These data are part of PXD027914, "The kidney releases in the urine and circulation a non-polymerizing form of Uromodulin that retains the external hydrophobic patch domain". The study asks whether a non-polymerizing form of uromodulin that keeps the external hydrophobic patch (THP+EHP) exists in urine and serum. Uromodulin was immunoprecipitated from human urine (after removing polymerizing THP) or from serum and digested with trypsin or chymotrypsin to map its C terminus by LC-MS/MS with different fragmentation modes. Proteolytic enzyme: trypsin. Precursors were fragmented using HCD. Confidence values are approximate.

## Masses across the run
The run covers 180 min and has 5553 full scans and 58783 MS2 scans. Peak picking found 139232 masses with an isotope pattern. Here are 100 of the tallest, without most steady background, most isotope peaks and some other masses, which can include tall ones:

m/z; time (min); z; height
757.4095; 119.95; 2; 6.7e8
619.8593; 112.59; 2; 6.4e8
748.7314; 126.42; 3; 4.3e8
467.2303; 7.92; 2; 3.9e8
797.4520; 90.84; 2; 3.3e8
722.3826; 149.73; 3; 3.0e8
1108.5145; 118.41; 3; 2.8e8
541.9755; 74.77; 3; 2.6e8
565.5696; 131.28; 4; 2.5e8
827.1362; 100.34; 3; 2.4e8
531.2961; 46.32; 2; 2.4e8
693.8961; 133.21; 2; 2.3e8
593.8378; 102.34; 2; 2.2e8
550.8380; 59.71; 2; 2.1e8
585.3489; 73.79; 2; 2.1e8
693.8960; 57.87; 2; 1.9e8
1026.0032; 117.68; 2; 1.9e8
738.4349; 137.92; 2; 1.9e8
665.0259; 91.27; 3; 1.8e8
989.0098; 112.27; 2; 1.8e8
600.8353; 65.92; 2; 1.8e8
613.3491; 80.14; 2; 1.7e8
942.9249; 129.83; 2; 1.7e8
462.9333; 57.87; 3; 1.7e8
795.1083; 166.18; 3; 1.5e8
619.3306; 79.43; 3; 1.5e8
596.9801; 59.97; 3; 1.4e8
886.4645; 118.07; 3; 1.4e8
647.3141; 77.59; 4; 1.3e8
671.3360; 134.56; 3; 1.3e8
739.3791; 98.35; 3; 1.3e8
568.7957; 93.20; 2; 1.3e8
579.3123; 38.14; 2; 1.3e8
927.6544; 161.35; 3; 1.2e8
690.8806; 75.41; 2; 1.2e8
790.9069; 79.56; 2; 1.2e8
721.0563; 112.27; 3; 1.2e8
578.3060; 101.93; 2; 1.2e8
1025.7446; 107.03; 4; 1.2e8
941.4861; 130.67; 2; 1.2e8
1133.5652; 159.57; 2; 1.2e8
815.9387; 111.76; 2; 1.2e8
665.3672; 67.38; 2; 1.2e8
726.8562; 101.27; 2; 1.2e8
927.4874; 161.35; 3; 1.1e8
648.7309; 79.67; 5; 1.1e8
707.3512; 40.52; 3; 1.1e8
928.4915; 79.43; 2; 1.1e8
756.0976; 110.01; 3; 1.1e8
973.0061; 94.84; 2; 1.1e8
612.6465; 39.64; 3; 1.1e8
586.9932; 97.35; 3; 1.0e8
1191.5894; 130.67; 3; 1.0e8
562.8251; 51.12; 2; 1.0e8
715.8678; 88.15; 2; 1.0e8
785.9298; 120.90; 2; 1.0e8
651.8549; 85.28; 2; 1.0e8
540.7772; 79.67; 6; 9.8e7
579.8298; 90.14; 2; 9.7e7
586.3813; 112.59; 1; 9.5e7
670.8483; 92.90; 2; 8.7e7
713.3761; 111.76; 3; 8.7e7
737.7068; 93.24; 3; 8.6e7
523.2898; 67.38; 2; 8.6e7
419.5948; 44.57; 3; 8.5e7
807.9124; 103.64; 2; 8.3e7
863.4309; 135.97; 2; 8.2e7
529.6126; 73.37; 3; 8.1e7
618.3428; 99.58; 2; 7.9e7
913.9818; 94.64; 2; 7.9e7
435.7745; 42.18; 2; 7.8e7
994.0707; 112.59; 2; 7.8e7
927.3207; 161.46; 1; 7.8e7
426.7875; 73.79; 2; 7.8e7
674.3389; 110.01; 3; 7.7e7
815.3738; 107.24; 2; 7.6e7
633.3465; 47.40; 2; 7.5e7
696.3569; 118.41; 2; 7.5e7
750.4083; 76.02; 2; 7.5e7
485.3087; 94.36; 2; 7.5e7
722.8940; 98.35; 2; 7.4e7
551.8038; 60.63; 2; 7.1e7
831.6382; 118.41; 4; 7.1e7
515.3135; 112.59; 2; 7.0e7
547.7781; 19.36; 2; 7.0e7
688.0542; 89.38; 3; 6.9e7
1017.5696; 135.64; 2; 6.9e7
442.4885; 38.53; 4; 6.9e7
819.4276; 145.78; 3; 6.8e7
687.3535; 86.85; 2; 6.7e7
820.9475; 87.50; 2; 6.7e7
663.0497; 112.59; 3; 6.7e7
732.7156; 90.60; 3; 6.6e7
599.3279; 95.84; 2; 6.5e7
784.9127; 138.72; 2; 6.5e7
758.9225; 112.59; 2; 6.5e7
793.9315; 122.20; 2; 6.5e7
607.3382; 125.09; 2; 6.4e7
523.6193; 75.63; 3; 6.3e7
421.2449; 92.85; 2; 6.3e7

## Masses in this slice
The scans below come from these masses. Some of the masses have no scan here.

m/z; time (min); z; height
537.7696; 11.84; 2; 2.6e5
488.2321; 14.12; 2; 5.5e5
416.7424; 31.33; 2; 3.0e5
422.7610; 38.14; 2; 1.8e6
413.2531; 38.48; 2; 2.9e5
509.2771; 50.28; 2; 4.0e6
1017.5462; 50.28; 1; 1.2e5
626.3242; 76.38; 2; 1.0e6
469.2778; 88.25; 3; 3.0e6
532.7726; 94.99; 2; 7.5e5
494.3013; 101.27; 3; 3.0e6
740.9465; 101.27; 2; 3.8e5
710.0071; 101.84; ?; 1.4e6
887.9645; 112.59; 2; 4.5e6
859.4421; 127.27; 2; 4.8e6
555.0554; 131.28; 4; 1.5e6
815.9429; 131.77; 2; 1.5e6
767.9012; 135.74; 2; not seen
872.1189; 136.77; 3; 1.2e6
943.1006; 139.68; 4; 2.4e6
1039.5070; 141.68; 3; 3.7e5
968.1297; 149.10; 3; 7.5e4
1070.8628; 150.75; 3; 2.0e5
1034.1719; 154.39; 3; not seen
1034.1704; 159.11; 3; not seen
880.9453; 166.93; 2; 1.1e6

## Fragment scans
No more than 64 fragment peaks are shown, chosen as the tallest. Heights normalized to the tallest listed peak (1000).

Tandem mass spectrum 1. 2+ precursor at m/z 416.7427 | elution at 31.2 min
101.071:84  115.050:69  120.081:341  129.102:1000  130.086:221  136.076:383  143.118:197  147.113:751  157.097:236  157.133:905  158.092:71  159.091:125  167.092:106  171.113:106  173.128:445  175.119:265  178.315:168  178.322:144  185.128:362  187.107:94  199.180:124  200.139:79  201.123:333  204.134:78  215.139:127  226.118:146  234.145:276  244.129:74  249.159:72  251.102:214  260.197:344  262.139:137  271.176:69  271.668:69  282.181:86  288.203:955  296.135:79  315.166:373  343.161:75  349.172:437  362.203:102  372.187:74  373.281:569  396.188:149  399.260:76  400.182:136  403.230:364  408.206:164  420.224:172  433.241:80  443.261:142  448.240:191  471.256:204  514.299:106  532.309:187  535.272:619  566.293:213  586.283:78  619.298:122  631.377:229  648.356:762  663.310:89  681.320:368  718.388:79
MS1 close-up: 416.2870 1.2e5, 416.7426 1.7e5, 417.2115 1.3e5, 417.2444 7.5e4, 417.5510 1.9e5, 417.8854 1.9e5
Suggested sequence: ALISVSDK
Match confidence: 0.95
Runners-up: none found
Fragment matches: y1 147.113, y2 262.139, y3 349.172, y4 448.240, y5 535.272, y6 648.356, b2 185.128, y1-H2O 129.102, y1-NH3 130.086, y2-H2O 244.129, a2 157.133
Probable co-eluting peptide: VKDAGVDYDLR/3 at m/z 417.55, with y1 175.119, y2 288.203, y3 403.230, b5 471.256, y4 566.293, y5 681.320

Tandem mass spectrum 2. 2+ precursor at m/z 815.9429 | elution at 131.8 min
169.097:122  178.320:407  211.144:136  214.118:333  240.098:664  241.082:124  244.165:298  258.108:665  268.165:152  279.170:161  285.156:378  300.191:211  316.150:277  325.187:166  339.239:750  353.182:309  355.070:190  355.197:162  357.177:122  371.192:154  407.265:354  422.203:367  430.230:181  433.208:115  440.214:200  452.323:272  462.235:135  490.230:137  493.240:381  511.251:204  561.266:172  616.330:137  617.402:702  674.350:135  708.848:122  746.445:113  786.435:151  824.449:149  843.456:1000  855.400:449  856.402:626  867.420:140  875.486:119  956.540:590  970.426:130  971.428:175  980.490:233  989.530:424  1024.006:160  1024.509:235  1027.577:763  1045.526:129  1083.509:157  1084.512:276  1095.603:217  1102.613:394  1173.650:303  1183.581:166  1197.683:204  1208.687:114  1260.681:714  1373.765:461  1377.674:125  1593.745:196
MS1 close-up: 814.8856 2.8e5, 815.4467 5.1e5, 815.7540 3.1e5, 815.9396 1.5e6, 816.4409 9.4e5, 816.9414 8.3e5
Suggested sequence: EQLSALNEEPLKLF
Match confidence: 0.90
Runners-up: none found
Fragment matches: y2 279.170, y3 407.265, y5 617.402, y6 746.445, y7 875.486, y8 989.530, y9 1102.613, y10 1173.650, y11 1260.681, y12 1373.765, b2 258.108, b3 371.192, b2-H2O 240.098, b2-NH3 241.082, b3-H2O 353.182, b4-H2O 440.214, b5-H2O 511.251, b8-H2O 867.420, PLK internal 339.239, LNE internal 357.177, PLKL internal 452.323
Probable co-eluting peptide: IGFDGLAIGGLSVGEPK/2 at m/z 815.45, with y2 244.165, y4 430.230, b4 433.208, b5 490.230, y6 616.330, b7 674.350, y8 786.435, y9 843.456, y10 956.540, y11 1027.577, y13 1197.683

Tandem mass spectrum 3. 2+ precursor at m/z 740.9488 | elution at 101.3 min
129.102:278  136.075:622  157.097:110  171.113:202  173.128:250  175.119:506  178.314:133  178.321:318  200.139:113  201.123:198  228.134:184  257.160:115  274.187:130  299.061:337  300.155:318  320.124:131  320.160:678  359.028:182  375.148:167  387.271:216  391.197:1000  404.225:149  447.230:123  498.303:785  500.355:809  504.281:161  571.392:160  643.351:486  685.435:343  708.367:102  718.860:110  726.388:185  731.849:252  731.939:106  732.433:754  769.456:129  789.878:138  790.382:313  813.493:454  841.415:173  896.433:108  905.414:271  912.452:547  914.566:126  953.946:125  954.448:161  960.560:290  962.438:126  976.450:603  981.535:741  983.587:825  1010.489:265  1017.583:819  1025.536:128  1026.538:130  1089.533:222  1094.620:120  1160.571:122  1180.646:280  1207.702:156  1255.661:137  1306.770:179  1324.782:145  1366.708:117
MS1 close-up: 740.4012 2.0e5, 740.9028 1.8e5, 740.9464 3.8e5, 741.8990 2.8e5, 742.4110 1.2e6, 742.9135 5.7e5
Suggested sequence: RLLDLSAPDIIVR
Match confidence: 0.99
Runners-up: none found
Fragment matches: y1 175.119, y2 274.187, y3 387.271, y4 500.355, y9 983.587, y12 1324.782, b4 498.303, b7 769.456, b9 981.535, b10 1094.620, b11 1207.702, b12 1306.770, y2-NH3 257.160, prec-H2O++ 731.939, prec-NH3++ 732.433

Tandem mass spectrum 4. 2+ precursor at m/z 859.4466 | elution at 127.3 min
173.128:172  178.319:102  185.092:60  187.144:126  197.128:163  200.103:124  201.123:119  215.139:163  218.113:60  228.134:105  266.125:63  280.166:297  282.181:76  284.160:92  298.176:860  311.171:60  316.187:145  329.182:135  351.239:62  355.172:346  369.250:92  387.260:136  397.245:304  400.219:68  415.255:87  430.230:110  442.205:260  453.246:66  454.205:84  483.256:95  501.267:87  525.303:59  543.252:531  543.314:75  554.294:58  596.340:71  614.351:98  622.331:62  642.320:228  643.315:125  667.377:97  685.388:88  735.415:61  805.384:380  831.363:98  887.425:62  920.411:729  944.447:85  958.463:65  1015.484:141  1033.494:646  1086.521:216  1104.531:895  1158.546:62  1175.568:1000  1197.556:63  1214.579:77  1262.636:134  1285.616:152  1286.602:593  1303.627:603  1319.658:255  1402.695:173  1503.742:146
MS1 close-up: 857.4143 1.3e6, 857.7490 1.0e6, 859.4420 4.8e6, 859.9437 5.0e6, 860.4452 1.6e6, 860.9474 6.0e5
Suggested sequence: ITTVQAAIDYVTSHQA
Match confidence: 0.90
Runners-up: none found
Fragment matches: y2 218.113, y3 355.172, y4 442.205, y5 543.252, y6 642.320, y7 805.384, y8 920.411, y9 1033.494, y10 1104.531, y11 1175.568, y12 1303.627, y13 1402.695, y14 1503.742, b2 215.139, b3 316.187, b4 415.255, b5 543.314, b6 614.351, b7 685.388, y2-H2O 200.103, y9-H2O 1015.484, y10-H2O 1086.521, y11-NH3 1158.546, y12-H2O 1285.616, y12-NH3 1286.602, y12-H2O++ 643.315, b2-H2O 197.128, b3-H2O 298.176, b4-H2O 397.245, b5-H2O 525.303, b6-H2O 596.340, b7-H2O 667.377, a2 187.144, a4 387.260, TV-CO internal 173.128, TV internal 201.123, VQ internal 228.134, HQ internal 266.125, TVQ-H2O internal 311.171, TVQ internal 329.182, TVQA internal 400.219, TTVQ internal 430.230, TSHQ internal 454.205

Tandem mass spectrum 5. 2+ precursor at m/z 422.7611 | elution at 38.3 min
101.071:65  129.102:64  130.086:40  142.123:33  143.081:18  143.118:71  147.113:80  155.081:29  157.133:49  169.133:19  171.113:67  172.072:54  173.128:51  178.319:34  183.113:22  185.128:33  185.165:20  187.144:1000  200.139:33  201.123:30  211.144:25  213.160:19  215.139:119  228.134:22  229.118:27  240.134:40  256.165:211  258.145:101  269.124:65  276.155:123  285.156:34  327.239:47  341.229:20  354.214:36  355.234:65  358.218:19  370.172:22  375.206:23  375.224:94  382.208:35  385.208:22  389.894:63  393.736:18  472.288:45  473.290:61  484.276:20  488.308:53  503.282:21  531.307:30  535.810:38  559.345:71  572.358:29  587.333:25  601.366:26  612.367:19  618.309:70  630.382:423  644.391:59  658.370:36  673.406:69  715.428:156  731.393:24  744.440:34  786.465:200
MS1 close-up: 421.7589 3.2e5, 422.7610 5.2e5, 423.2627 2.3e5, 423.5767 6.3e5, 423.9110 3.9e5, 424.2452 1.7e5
Suggested sequence: TIAALVEK
Match confidence: 0.99
Runners-up: none found
Fragment matches: y1 147.113, y2 276.155, y3 375.224, y4 488.308, y5 559.345, y6 630.382, b2 215.139, y1-H2O 129.102, y1-NH3 130.086, y2-H2O 258.145, y6-H2O 612.367, a2 187.144, AA internal 143.081, IA-CO internal 157.133, IA internal 185.128, LV-CO internal 185.165, VE-CO internal 201.123, LV internal 213.160, VE internal 229.118, IAA internal 256.165, AALV internal 355.234

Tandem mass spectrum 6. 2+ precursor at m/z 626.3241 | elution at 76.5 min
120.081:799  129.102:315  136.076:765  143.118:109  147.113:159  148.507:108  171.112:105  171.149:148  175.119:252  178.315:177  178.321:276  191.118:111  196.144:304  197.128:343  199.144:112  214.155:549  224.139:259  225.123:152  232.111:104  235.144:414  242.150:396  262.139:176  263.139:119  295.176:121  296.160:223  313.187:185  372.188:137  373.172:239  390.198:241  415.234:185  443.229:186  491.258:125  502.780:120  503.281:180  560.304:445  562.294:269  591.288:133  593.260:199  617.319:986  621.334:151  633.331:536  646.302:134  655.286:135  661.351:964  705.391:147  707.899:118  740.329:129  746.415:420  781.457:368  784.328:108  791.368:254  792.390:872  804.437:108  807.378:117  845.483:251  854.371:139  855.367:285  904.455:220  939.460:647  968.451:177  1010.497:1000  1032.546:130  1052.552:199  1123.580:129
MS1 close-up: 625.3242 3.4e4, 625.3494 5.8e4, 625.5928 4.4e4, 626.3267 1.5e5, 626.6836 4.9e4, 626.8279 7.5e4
Suggested sequence: QLAFMTGIQDK
Match confidence: 0.99
Runners-up: none found
Fragment matches: y1 147.113, y2 262.139, y3 390.198, y4 503.281, y5 560.304, y6 661.351, y7 792.390, y8 939.460, y9 1010.497, y10 1123.580, y10++ 562.294, b2 242.150, b3 313.187, y1-H2O 129.102, y3-H2O 372.188, y3-NH3 373.172, b2-H2O 224.139, b2-NH3 225.123, b3-H2O 295.176, b3-NH3 296.160, b4-NH3 443.229, a2 214.155, prec-H2O++ 617.319, GI-CO internal 143.118, GI internal 171.112, F immonium 120.081

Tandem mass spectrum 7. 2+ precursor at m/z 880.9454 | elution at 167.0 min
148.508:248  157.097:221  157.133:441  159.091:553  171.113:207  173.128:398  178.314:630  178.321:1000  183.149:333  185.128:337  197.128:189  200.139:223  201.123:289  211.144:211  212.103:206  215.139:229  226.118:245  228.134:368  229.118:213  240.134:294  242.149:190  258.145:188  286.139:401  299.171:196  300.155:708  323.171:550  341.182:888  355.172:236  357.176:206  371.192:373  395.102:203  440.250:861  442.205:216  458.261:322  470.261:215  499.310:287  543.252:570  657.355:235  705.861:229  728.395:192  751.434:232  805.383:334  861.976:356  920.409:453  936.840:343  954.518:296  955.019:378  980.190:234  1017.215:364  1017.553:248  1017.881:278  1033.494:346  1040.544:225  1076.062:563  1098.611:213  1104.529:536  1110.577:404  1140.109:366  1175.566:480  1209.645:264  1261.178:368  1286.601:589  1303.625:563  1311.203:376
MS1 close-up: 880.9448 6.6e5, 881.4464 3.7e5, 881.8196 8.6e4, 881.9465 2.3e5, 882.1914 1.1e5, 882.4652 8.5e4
Relative to scan 4, the neutral mass is about 43.00 Da heavier. Recurring here: that scan's y4, y5, y7, y8, y9, y10, y11 and y12. Moved by the same mass: that scan's b2 to 258.145, b4 to 458.261, b6 to 657.355, b7 to 728.395.
Suggested sequence: [+43.0058]-ITTVQAAIDYVTSHQA
Match confidence: 0.85
Runners-up: something else [0.15]
Fragment matches: y3 355.172, y4 442.205, y5 543.252, y7 805.383, y8 920.409, y9 1033.494, y10 1104.529, y11 1175.566, y12 1303.625, b1 157.097, b2 258.145, b4 458.261, b6 657.355, b7 728.395, y12-NH3 1286.601, b2-H2O 240.134, b3-H2O 341.182, b4-H2O 440.250, VQA internal 299.171, AID internal 300.155, AAID internal 371.192

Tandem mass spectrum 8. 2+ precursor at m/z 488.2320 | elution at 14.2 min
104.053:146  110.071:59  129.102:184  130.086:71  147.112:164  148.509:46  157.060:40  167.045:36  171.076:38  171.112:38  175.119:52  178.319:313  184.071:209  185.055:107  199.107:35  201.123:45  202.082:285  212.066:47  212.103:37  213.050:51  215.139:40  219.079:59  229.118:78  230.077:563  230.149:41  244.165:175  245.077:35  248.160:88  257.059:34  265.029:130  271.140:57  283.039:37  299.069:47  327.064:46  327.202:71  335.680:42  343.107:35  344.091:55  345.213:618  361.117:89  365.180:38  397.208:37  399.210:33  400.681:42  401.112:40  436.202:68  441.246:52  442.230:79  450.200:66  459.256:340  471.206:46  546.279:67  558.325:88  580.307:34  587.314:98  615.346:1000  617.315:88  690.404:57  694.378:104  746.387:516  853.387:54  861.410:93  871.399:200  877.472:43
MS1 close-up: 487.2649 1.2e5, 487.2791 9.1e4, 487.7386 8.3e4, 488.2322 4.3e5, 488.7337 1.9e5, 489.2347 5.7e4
Suggested sequence: NDMGVNPTK
Match confidence: 0.99
Runners-up: none found
Fragment matches: y1 147.112, y2 248.160, y3 345.213, y4 459.256, y5 558.325, y6 615.346, y7 746.387, y8 861.410, b2 230.077, b3 361.117, y1-H2O 129.102, y1-NH3 130.086, y2-H2O 230.149, y3-H2O 327.202, y4-H2O 441.246, y4-NH3 442.230, y7-NH3++ 365.180, b2-H2O 212.066, b2-NH3 213.050, b3-H2O 343.107, b3-NH3 344.091, b4-NH3 401.112, a2 202.082, PT-CO internal 171.112, PT internal 199.107, NP internal 212.103, GVN internal 271.140, M immonium 104.053

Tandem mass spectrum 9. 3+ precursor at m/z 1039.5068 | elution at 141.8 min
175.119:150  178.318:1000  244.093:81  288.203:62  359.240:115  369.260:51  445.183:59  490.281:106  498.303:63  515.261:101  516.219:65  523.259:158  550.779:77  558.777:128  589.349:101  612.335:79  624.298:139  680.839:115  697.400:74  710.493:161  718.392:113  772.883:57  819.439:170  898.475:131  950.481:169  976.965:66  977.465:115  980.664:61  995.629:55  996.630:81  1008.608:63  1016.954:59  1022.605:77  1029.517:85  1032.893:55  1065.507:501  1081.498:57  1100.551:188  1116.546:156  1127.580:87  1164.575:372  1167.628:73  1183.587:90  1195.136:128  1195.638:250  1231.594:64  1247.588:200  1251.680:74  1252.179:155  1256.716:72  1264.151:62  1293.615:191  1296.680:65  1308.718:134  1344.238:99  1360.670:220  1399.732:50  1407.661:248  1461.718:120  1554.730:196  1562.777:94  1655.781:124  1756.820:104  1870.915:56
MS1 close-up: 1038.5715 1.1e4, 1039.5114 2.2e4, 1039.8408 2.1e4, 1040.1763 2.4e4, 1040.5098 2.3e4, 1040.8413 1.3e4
Suggested sequence: RLVEAQSNMAM[+15.9949]LTTFNEVDMTEVMALR
Match confidence: 0.85
Runners-up: RLVEAQSNM[+15.9949]AMLTTFNEVDMTEVMALR [0.15]
The doubt is over which residue is modified.
Fragment matches (top candidate): y1 175.119, y2 288.203, y3 359.240, y4 490.281, y5 589.349, y6 718.392, y7 819.439, y8 950.481, y9 1065.507, y10 1164.575, y11 1293.615, y12 1407.661, y13 1554.730, y14 1655.781, y15 1756.820, b3 369.260, b4 498.303, b6 697.400, b8 898.475, b9 1029.517, b9++ 515.261, b10 1100.551, b10++ 550.779, b11 1247.588, b11++ 624.298, b12 1360.670, b12++ 680.839, b13 1461.718, b14 1562.777, b17++ 976.965, b11-CH4SO 1183.587, b12-CH4SO 1296.680, b14-H2O++ 772.883, b17++ M+1 977.465
Probable co-eluting peptide: AGDIAALIGMKDVTTGETLC[+57.0215]DAAKPIILVR/3 at m/z 1038.23, with b3 244.093, b7 612.335, y6 710.493, y9 980.664

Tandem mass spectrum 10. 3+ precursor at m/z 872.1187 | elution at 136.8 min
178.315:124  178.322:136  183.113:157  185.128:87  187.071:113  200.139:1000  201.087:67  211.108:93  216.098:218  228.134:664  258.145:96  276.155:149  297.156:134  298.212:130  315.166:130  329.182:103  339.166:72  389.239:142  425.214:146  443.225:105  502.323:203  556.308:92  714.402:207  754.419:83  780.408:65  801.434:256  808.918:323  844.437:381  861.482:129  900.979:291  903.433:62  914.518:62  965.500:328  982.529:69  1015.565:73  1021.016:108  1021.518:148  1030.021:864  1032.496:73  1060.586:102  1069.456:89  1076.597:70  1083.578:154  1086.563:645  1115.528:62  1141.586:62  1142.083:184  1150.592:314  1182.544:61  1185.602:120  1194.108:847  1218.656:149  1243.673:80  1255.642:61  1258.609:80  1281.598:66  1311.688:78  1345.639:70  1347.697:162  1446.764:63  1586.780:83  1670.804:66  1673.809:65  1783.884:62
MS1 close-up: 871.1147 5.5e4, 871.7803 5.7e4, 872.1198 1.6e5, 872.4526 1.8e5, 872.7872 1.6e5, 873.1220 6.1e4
Suggested sequence: NLSQIEELAGC[+57.0215]DRLTISPDLLEK
Match confidence: 0.99
Runners-up: none found
Fragment matches: y2 276.155, y3 389.239, y4 502.323, y6 714.402, y7 801.434, y8 914.518, y9 1015.565, y13++ 780.408, y14++ 808.918, y15++ 844.437, y16++ 900.979, y17++ 965.500, y18++ 1030.021, y19++ 1086.563, y20++ 1150.592, y21++ 1194.108, b2 228.134, b3 315.166, b4 443.225, b5 556.308, y2-H2O 258.145, y18-H2O++ 1021.016, y20-H2O++ 1141.586, y20-NH3++ 1142.083, y21-NH3++ 1185.602, b2-NH3 211.108, b3-H2O 297.156, b4-H2O 425.214, a2 200.139, LA internal 185.128, SQ internal 216.098, LSQ internal 329.182, y18-H2O++ M+1 1021.518

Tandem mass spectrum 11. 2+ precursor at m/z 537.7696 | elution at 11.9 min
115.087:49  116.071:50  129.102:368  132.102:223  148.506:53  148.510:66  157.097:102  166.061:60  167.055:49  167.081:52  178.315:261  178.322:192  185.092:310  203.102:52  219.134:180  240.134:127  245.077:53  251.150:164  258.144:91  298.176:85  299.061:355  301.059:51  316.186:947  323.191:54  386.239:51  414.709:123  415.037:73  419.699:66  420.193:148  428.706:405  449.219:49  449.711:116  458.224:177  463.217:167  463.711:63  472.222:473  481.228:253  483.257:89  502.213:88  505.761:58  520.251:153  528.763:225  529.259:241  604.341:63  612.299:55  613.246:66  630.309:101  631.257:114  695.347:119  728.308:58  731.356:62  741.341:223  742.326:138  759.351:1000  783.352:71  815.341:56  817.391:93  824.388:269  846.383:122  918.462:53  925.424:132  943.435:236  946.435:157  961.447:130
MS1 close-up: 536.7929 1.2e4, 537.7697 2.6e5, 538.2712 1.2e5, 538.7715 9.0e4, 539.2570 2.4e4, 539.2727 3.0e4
Suggested sequence: KEKDEEPSL
Match confidence: 0.99
Runners-up: none found
Fragment matches: y1 132.102, y2 219.134, y3 316.186, y7 817.391, y8 946.435, b2 258.144, b3 386.239, b5 630.309, b6 759.351, b7++ 428.706, b8 943.435, b8++ 472.222, y3-H2O 298.176, b2-H2O 240.134, b4-H2O 483.257, b5-H2O 612.299, b6-H2O 741.341, b6-NH3 742.326, b7-H2O++ 419.699, b7-NH3++ 420.193, b8-H2O 925.424, b8-H2O++ 463.217, b8-NH3++ 463.711, a6 731.356, prec-H2O++ 528.763, prec-NH3++ 529.259, PS-CO internal 157.097, PS-H2O internal 167.081, PS internal 185.092, DE internal 245.077, EKDE internal 502.213

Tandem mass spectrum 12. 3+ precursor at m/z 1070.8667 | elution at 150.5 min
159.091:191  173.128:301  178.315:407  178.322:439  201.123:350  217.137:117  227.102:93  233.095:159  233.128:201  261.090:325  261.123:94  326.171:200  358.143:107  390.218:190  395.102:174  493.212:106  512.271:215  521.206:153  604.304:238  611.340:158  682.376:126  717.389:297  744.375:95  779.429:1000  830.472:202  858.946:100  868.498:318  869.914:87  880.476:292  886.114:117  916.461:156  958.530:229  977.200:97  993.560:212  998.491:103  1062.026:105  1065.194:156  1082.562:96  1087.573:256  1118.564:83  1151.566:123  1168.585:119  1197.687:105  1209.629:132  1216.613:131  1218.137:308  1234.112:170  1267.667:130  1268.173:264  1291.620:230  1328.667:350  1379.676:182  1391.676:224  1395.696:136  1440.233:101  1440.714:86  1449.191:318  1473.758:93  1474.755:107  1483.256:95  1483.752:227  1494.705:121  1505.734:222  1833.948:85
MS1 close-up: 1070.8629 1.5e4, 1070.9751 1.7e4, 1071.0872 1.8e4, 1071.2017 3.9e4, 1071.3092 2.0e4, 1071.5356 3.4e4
Suggested sequence: SLLDSLDMTLRLDKDDYEEQLITEQAR
Match confidence: 0.99
Runners-up: none found
Fragment matches: y5 604.304, y6 717.389, y7 830.472, y8 958.530, y9 1087.573, y10 1216.613, y11 1379.676, y12 1494.705, y19++ 1168.585, y20++ 1234.112, y21++ 1291.620, y23++ 1391.676, y24++ 1449.191, y25++ 1505.734, b2 201.123, b7 744.375, b13 1473.758, b15++ 858.946, b16++ 916.461, b6-H2O 611.340, a2 173.128, prec-NH3+++ 1065.194, b13 M+1 1474.755

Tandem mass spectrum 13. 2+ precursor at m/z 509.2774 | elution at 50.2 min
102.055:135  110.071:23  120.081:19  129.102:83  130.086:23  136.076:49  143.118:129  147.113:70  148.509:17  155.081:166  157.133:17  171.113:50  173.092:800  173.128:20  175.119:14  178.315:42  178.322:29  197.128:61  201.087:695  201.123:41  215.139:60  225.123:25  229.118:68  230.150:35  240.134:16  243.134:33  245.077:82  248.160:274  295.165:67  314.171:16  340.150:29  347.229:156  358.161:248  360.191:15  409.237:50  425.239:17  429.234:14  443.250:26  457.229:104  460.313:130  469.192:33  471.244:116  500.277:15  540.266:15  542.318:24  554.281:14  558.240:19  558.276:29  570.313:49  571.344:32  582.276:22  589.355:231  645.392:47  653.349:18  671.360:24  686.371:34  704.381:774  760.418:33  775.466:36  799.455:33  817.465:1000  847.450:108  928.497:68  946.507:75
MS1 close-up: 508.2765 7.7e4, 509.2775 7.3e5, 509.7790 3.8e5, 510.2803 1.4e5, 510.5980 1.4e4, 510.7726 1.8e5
Suggested sequence: AEIDELVTK
Match confidence: 0.99
Runners-up: none found
Fragment matches: y1 147.113, y2 248.160, y3 347.229, y4 460.313, y5 589.355, y6 704.381, y7 817.465, y7++ 409.237, y8 946.507, b2 201.087, b3 314.171, b5 558.240, y1-H2O 129.102, y1-NH3 130.086, y2-H2O 230.150, y5-H2O 571.344, y6-H2O 686.371, y7-H2O 799.455, y8-H2O 928.497, a2 173.092, VT-CO internal 173.128, VT internal 201.123, EI-CO internal 215.139, EI-H2O internal 225.123, ID internal 229.118, EI internal 243.134, DE internal 245.077, EID-H2O internal 340.150, EID internal 358.161, ELVT internal 443.250, DELV internal 457.229, IDEL internal 471.244, E immonium 102.055

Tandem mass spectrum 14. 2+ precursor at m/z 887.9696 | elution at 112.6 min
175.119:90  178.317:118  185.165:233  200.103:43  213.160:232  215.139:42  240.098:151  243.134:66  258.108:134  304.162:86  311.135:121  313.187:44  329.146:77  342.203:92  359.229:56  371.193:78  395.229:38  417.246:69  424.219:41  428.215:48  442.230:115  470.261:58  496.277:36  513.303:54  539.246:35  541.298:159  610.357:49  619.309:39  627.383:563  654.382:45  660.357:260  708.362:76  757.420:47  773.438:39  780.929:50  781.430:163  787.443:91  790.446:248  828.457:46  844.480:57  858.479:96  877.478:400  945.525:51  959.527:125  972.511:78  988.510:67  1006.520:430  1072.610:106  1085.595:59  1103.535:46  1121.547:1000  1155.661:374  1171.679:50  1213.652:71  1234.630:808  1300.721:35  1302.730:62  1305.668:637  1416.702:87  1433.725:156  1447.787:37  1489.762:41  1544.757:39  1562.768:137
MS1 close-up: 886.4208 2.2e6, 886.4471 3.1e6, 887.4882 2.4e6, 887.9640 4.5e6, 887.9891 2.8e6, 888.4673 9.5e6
Suggested sequence: VLEQALDESYPLLER
Match confidence: 0.99
Runners-up: none found
Fragment matches: y1 175.119, y2 304.162, y3 417.246, y5 627.383, y6 790.446, y7 877.478, y8 1006.520, y9 1121.547, y10 1234.630, y11 1305.668, y12 1433.725, y13 1562.768, b2 213.160, b3 342.203, b4 470.261, b5 541.298, b6 654.382, y4-NH3 513.303, y5-NH3 610.357, y8-H2O 988.510, y9-H2O 1103.535, y12-NH3 1416.702, y12-H2O++ 708.362, y13-H2O 1544.757, a2 185.165, QA internal 200.103, LE-CO internal 215.139, EQ-H2O internal 240.098, LE internal 243.134, EQ internal 258.108, EQA-H2O internal 311.135, QAL internal 313.187, EQA internal 329.146, LEQ internal 371.193, QALD internal 428.215, LEQA internal 442.230

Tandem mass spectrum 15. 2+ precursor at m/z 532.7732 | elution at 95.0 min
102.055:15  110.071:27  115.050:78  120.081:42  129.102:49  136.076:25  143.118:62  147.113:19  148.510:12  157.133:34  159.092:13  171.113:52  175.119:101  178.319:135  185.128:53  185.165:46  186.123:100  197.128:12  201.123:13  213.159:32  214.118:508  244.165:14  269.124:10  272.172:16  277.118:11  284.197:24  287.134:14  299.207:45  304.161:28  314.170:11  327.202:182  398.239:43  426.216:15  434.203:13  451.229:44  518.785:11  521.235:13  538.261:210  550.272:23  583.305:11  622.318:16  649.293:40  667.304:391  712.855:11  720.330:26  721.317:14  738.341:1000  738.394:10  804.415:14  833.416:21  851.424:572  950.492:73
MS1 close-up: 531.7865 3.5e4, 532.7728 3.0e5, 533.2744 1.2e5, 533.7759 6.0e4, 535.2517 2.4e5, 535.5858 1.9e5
Suggested sequence: [+43.0058]-AVIAESFER
Match confidence: 0.45
Runners-up: [+43.0058]-AVLAESFER [0.45]
Mass alone cannot separate the I and L versions.
Fragment matches (top candidate): y1 175.119, y2 304.161, y3 451.229, y4 538.261, y5 667.304, y6 738.341, y7 851.424, y7++ 426.216, y8 950.492, b1 115.050, b2 214.118, b3 327.202, b4 398.239, y2-NH3 287.134, y3-NH3 434.203, y4-NH3 521.235, y5-H2O 649.293, y6-H2O 720.330, y6-NH3 721.317, y7-H2O 833.416, a2 186.123, a3 299.207, IA-CO internal 157.133, IA internal 185.128, VI-CO internal 185.165, VI internal 213.159, FE internal 277.118, VIA internal 284.197, IAE internal 314.170, E immonium 102.055, F immonium 120.081

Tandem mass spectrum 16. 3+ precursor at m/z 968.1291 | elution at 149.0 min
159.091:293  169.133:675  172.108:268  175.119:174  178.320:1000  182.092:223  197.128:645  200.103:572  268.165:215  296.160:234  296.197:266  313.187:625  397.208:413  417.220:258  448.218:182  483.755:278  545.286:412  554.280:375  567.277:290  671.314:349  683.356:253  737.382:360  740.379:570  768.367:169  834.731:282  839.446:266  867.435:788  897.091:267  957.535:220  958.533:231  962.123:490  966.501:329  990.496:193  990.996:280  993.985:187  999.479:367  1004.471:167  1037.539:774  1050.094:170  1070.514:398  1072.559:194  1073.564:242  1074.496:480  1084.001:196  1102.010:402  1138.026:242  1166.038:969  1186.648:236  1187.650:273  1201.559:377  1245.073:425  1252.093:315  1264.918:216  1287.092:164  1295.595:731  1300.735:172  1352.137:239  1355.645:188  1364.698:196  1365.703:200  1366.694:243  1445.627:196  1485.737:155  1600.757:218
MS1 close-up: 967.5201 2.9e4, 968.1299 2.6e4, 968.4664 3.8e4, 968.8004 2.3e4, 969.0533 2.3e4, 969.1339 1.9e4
Suggested sequence: QAITSAGAGC[+57.0215]MAALDAERYLDGLKDASF
Match confidence: 0.90
Runners-up: none found
Fragment matches: y5 567.277, y7 737.382, y20++ 1102.010, y22++ 1166.038, y23++ 1201.559, y24++ 1245.073, y25++ 1295.595, y26++ 1352.137, b2 200.103, b3 313.187, y25-NH3++ 1287.092, b2-H2O 182.092, b3-NH3 296.160, b4-NH3 397.208, b21-H2O++ 1074.496, a2 172.108, prec-H2O+++ 962.123

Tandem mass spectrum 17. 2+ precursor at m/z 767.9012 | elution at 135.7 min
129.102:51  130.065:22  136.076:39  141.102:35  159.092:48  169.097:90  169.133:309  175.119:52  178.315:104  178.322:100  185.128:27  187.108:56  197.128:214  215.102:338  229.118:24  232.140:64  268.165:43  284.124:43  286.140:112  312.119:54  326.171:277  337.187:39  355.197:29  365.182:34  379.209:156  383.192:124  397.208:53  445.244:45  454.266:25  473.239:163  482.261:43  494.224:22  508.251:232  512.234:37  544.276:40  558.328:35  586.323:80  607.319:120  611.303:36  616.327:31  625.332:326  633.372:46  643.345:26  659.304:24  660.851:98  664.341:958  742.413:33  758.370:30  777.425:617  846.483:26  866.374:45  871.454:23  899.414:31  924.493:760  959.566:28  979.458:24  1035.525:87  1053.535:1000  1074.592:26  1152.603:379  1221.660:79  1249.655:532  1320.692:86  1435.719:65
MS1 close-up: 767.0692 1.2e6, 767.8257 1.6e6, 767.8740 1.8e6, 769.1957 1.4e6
Suggested sequence: VDAPVEFLGVEFGR
Match confidence: 0.99
Runners-up: none found
Fragment matches: y1 175.119, y2 232.140, y3 379.209, y4 508.251, y5 607.319, y6 664.341, y7 777.425, y8 924.493, y9 1053.535, y10 1152.603, y11 1249.655, y11++ 625.332, y12 1320.692, y12++ 660.851, y13 1435.719, b2 215.102, b3 286.140, b4 383.192, b5 482.261, b6 611.303, b7 758.370, b8 871.454, y9-H2O 1035.525, y11-H2O++ 616.327, b4-H2O 365.182, a2 187.108, a4 355.197, a5 454.266, AP-CO internal 141.102, AP internal 169.097, PV-CO internal 169.133, PV internal 197.128, VE internal 229.118, APV internal 268.165, DAP internal 284.124, PVE internal 326.171, APVE internal 397.208, PVEF internal 473.239, PVEFL internal 586.323, PVEFLG internal 643.345

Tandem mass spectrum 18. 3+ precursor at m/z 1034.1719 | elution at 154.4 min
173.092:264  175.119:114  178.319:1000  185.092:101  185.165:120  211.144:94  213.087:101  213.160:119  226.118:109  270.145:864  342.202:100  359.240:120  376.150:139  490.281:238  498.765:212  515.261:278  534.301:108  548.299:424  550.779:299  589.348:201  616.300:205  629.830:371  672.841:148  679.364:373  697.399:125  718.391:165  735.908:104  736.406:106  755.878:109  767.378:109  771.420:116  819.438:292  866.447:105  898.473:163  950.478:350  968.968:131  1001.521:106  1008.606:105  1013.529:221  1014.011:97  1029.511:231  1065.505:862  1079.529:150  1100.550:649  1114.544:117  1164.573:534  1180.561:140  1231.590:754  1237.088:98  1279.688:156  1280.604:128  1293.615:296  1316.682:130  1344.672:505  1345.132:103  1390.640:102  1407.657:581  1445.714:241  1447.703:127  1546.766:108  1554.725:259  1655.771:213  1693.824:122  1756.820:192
Relative to scan 9, the neutral mass is about 16.00 Da lighter. Recurring here: that scan's y8, y9, y10, y11, y12, y13, y14 and y15. Moved by the same mass, divided by the ion's charge: that scan's b11 to 1231.590, b11++ to 616.300, b12 to 1344.672, b12++ to 672.841, b13 to 1445.714.
Suggested sequence: RLVEAQSNMAMLTTFNEVDMTEVMALR
Match confidence: 0.99
Runners-up: none found
Fragment matches: y1 175.119, y3 359.240, y4 490.281, y5 589.348, y6 718.391, y7 819.438, y8 950.478, y9 1065.505, y10 1164.573, y11 1293.615, y12 1407.657, y13 1554.725, y14 1655.771, y15 1756.820, b6 697.399, b8 898.473, b9 1029.511, b9++ 515.261, b10 1100.550, b10++ 550.779, b11 1231.590, b11++ 616.300, b12 1344.672, b12++ 672.841, b13 1445.714, b14 1546.766, b15 1693.824, b17++ 968.968, y12-NH3 1390.640, a9 1001.521, a12 1316.682, LV-CO internal 185.165, LV internal 213.160, LVE internal 342.202

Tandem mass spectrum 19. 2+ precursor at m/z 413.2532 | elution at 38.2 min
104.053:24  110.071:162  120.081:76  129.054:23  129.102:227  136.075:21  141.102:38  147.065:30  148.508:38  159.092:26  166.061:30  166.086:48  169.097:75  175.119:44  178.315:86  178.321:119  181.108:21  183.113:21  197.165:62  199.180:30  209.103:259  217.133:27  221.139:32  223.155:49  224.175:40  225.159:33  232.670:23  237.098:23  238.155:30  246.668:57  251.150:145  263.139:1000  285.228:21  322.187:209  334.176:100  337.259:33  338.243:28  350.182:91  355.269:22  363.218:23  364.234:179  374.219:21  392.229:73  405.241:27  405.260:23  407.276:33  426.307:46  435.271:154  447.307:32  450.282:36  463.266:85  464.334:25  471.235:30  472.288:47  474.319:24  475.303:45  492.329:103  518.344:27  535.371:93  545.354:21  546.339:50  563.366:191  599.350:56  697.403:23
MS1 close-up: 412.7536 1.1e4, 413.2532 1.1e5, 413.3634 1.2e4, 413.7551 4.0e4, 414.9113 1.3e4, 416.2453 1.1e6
Suggested sequence: KLLHAPF
Match confidence: 0.98
Runners-up: none found
Fragment matches: y1 166.086, y2 263.139, y3 334.176, y4 471.235, y6 697.403, b3 355.269, b4 492.329, b4++ 246.668, b5 563.366, b2-H2O 224.175, b2-NH3 225.159, b3-H2O 337.259, b3-NH3 338.243, b4-H2O 474.319, b4-NH3 475.303, b4-NH3++ 238.155, b5-H2O 545.354, b5-NH3 546.339, a4 464.334, a5 535.371, AP-CO internal 141.102, AP internal 169.097, HA-CO internal 181.108, HA internal 209.103, LH-CO internal 223.155, LH internal 251.150, LHA internal 322.187, LLH internal 364.234, LLHA internal 435.271, H immonium 110.071, F immonium 120.081

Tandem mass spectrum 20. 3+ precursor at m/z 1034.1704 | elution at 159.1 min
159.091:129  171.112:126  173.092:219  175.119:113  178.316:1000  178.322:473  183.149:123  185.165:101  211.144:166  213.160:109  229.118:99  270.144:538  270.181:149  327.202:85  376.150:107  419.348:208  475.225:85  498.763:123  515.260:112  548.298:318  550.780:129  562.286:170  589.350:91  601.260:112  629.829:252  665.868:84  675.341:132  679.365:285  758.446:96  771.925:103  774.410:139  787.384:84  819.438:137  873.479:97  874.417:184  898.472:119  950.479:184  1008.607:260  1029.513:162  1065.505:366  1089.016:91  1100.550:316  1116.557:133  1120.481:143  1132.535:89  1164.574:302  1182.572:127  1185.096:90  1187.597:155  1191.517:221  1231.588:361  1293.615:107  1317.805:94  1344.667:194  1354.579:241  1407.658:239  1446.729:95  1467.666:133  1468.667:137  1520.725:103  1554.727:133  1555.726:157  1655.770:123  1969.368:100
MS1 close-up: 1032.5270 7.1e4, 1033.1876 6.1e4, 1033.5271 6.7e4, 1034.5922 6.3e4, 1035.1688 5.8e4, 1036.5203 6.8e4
Same precursor as scan 18, but 5 min later. The peaks in common include that scan's y7, y8, y9, y10, y11, y12, y13 and y14.
Suggested sequence: RLVEAQSNMAMLTTFNEVDMTEVMALR
Match confidence: 0.99
Runners-up: none found
Fragment matches: y1 175.119, y5 589.350, y7 819.438, y8 950.479, y9 1065.505, y10 1164.574, y11 1293.615, y12 1407.658, y13 1554.727, y14 1655.770, b8 898.472, b9 1029.513, b9++ 515.260, b10 1100.550, b10++ 550.780, b11 1231.588, b12 1344.667, b20-H2O++ 1132.535, y13 M+1 1555.726

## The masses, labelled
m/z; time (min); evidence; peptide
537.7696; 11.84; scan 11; KEKDEEPSL
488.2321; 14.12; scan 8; NDMGVNPTK
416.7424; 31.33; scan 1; ALISVSDK
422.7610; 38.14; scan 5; TIAALVEK
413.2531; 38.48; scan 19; KLLHAPF
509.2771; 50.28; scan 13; AEIDELVTK
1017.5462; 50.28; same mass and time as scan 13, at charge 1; AEIDELVTK
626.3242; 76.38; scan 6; QLAFMTGIQDK
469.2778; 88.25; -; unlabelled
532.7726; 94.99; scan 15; [+43.0058]-AVIAESFER (I or L uncertain)
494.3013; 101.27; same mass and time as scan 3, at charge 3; RLLDLSAPDIIVR
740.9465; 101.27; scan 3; RLLDLSAPDIIVR
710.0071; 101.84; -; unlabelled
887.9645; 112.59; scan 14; VLEQALDESYPLLER
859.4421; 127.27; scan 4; ITTVQAAIDYVTSHQA
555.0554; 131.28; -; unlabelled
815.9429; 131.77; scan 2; EQLSALNEEPLKLF
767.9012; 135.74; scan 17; VDAPVEFLGVEFGR
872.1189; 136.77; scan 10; NLSQIEELAGC[+57.0215]DRLTISPDLLEK
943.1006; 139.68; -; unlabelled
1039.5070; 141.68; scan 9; RLVEAQSNMAM[+15.9949]LTTFNEVDMTEVMALR (site uncertain)
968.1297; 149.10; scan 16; QAITSAGAGC[+57.0215]MAALDAERYLDGLKDASF
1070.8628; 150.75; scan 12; SLLDSLDMTLRLDKDDYEEQLITEQAR
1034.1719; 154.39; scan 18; RLVEAQSNMAMLTTFNEVDMTEVMALR
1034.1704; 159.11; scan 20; RLVEAQSNMAMLTTFNEVDMTEVMALR
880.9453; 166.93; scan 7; [+43.0058]-ITTVQAAIDYVTSHQA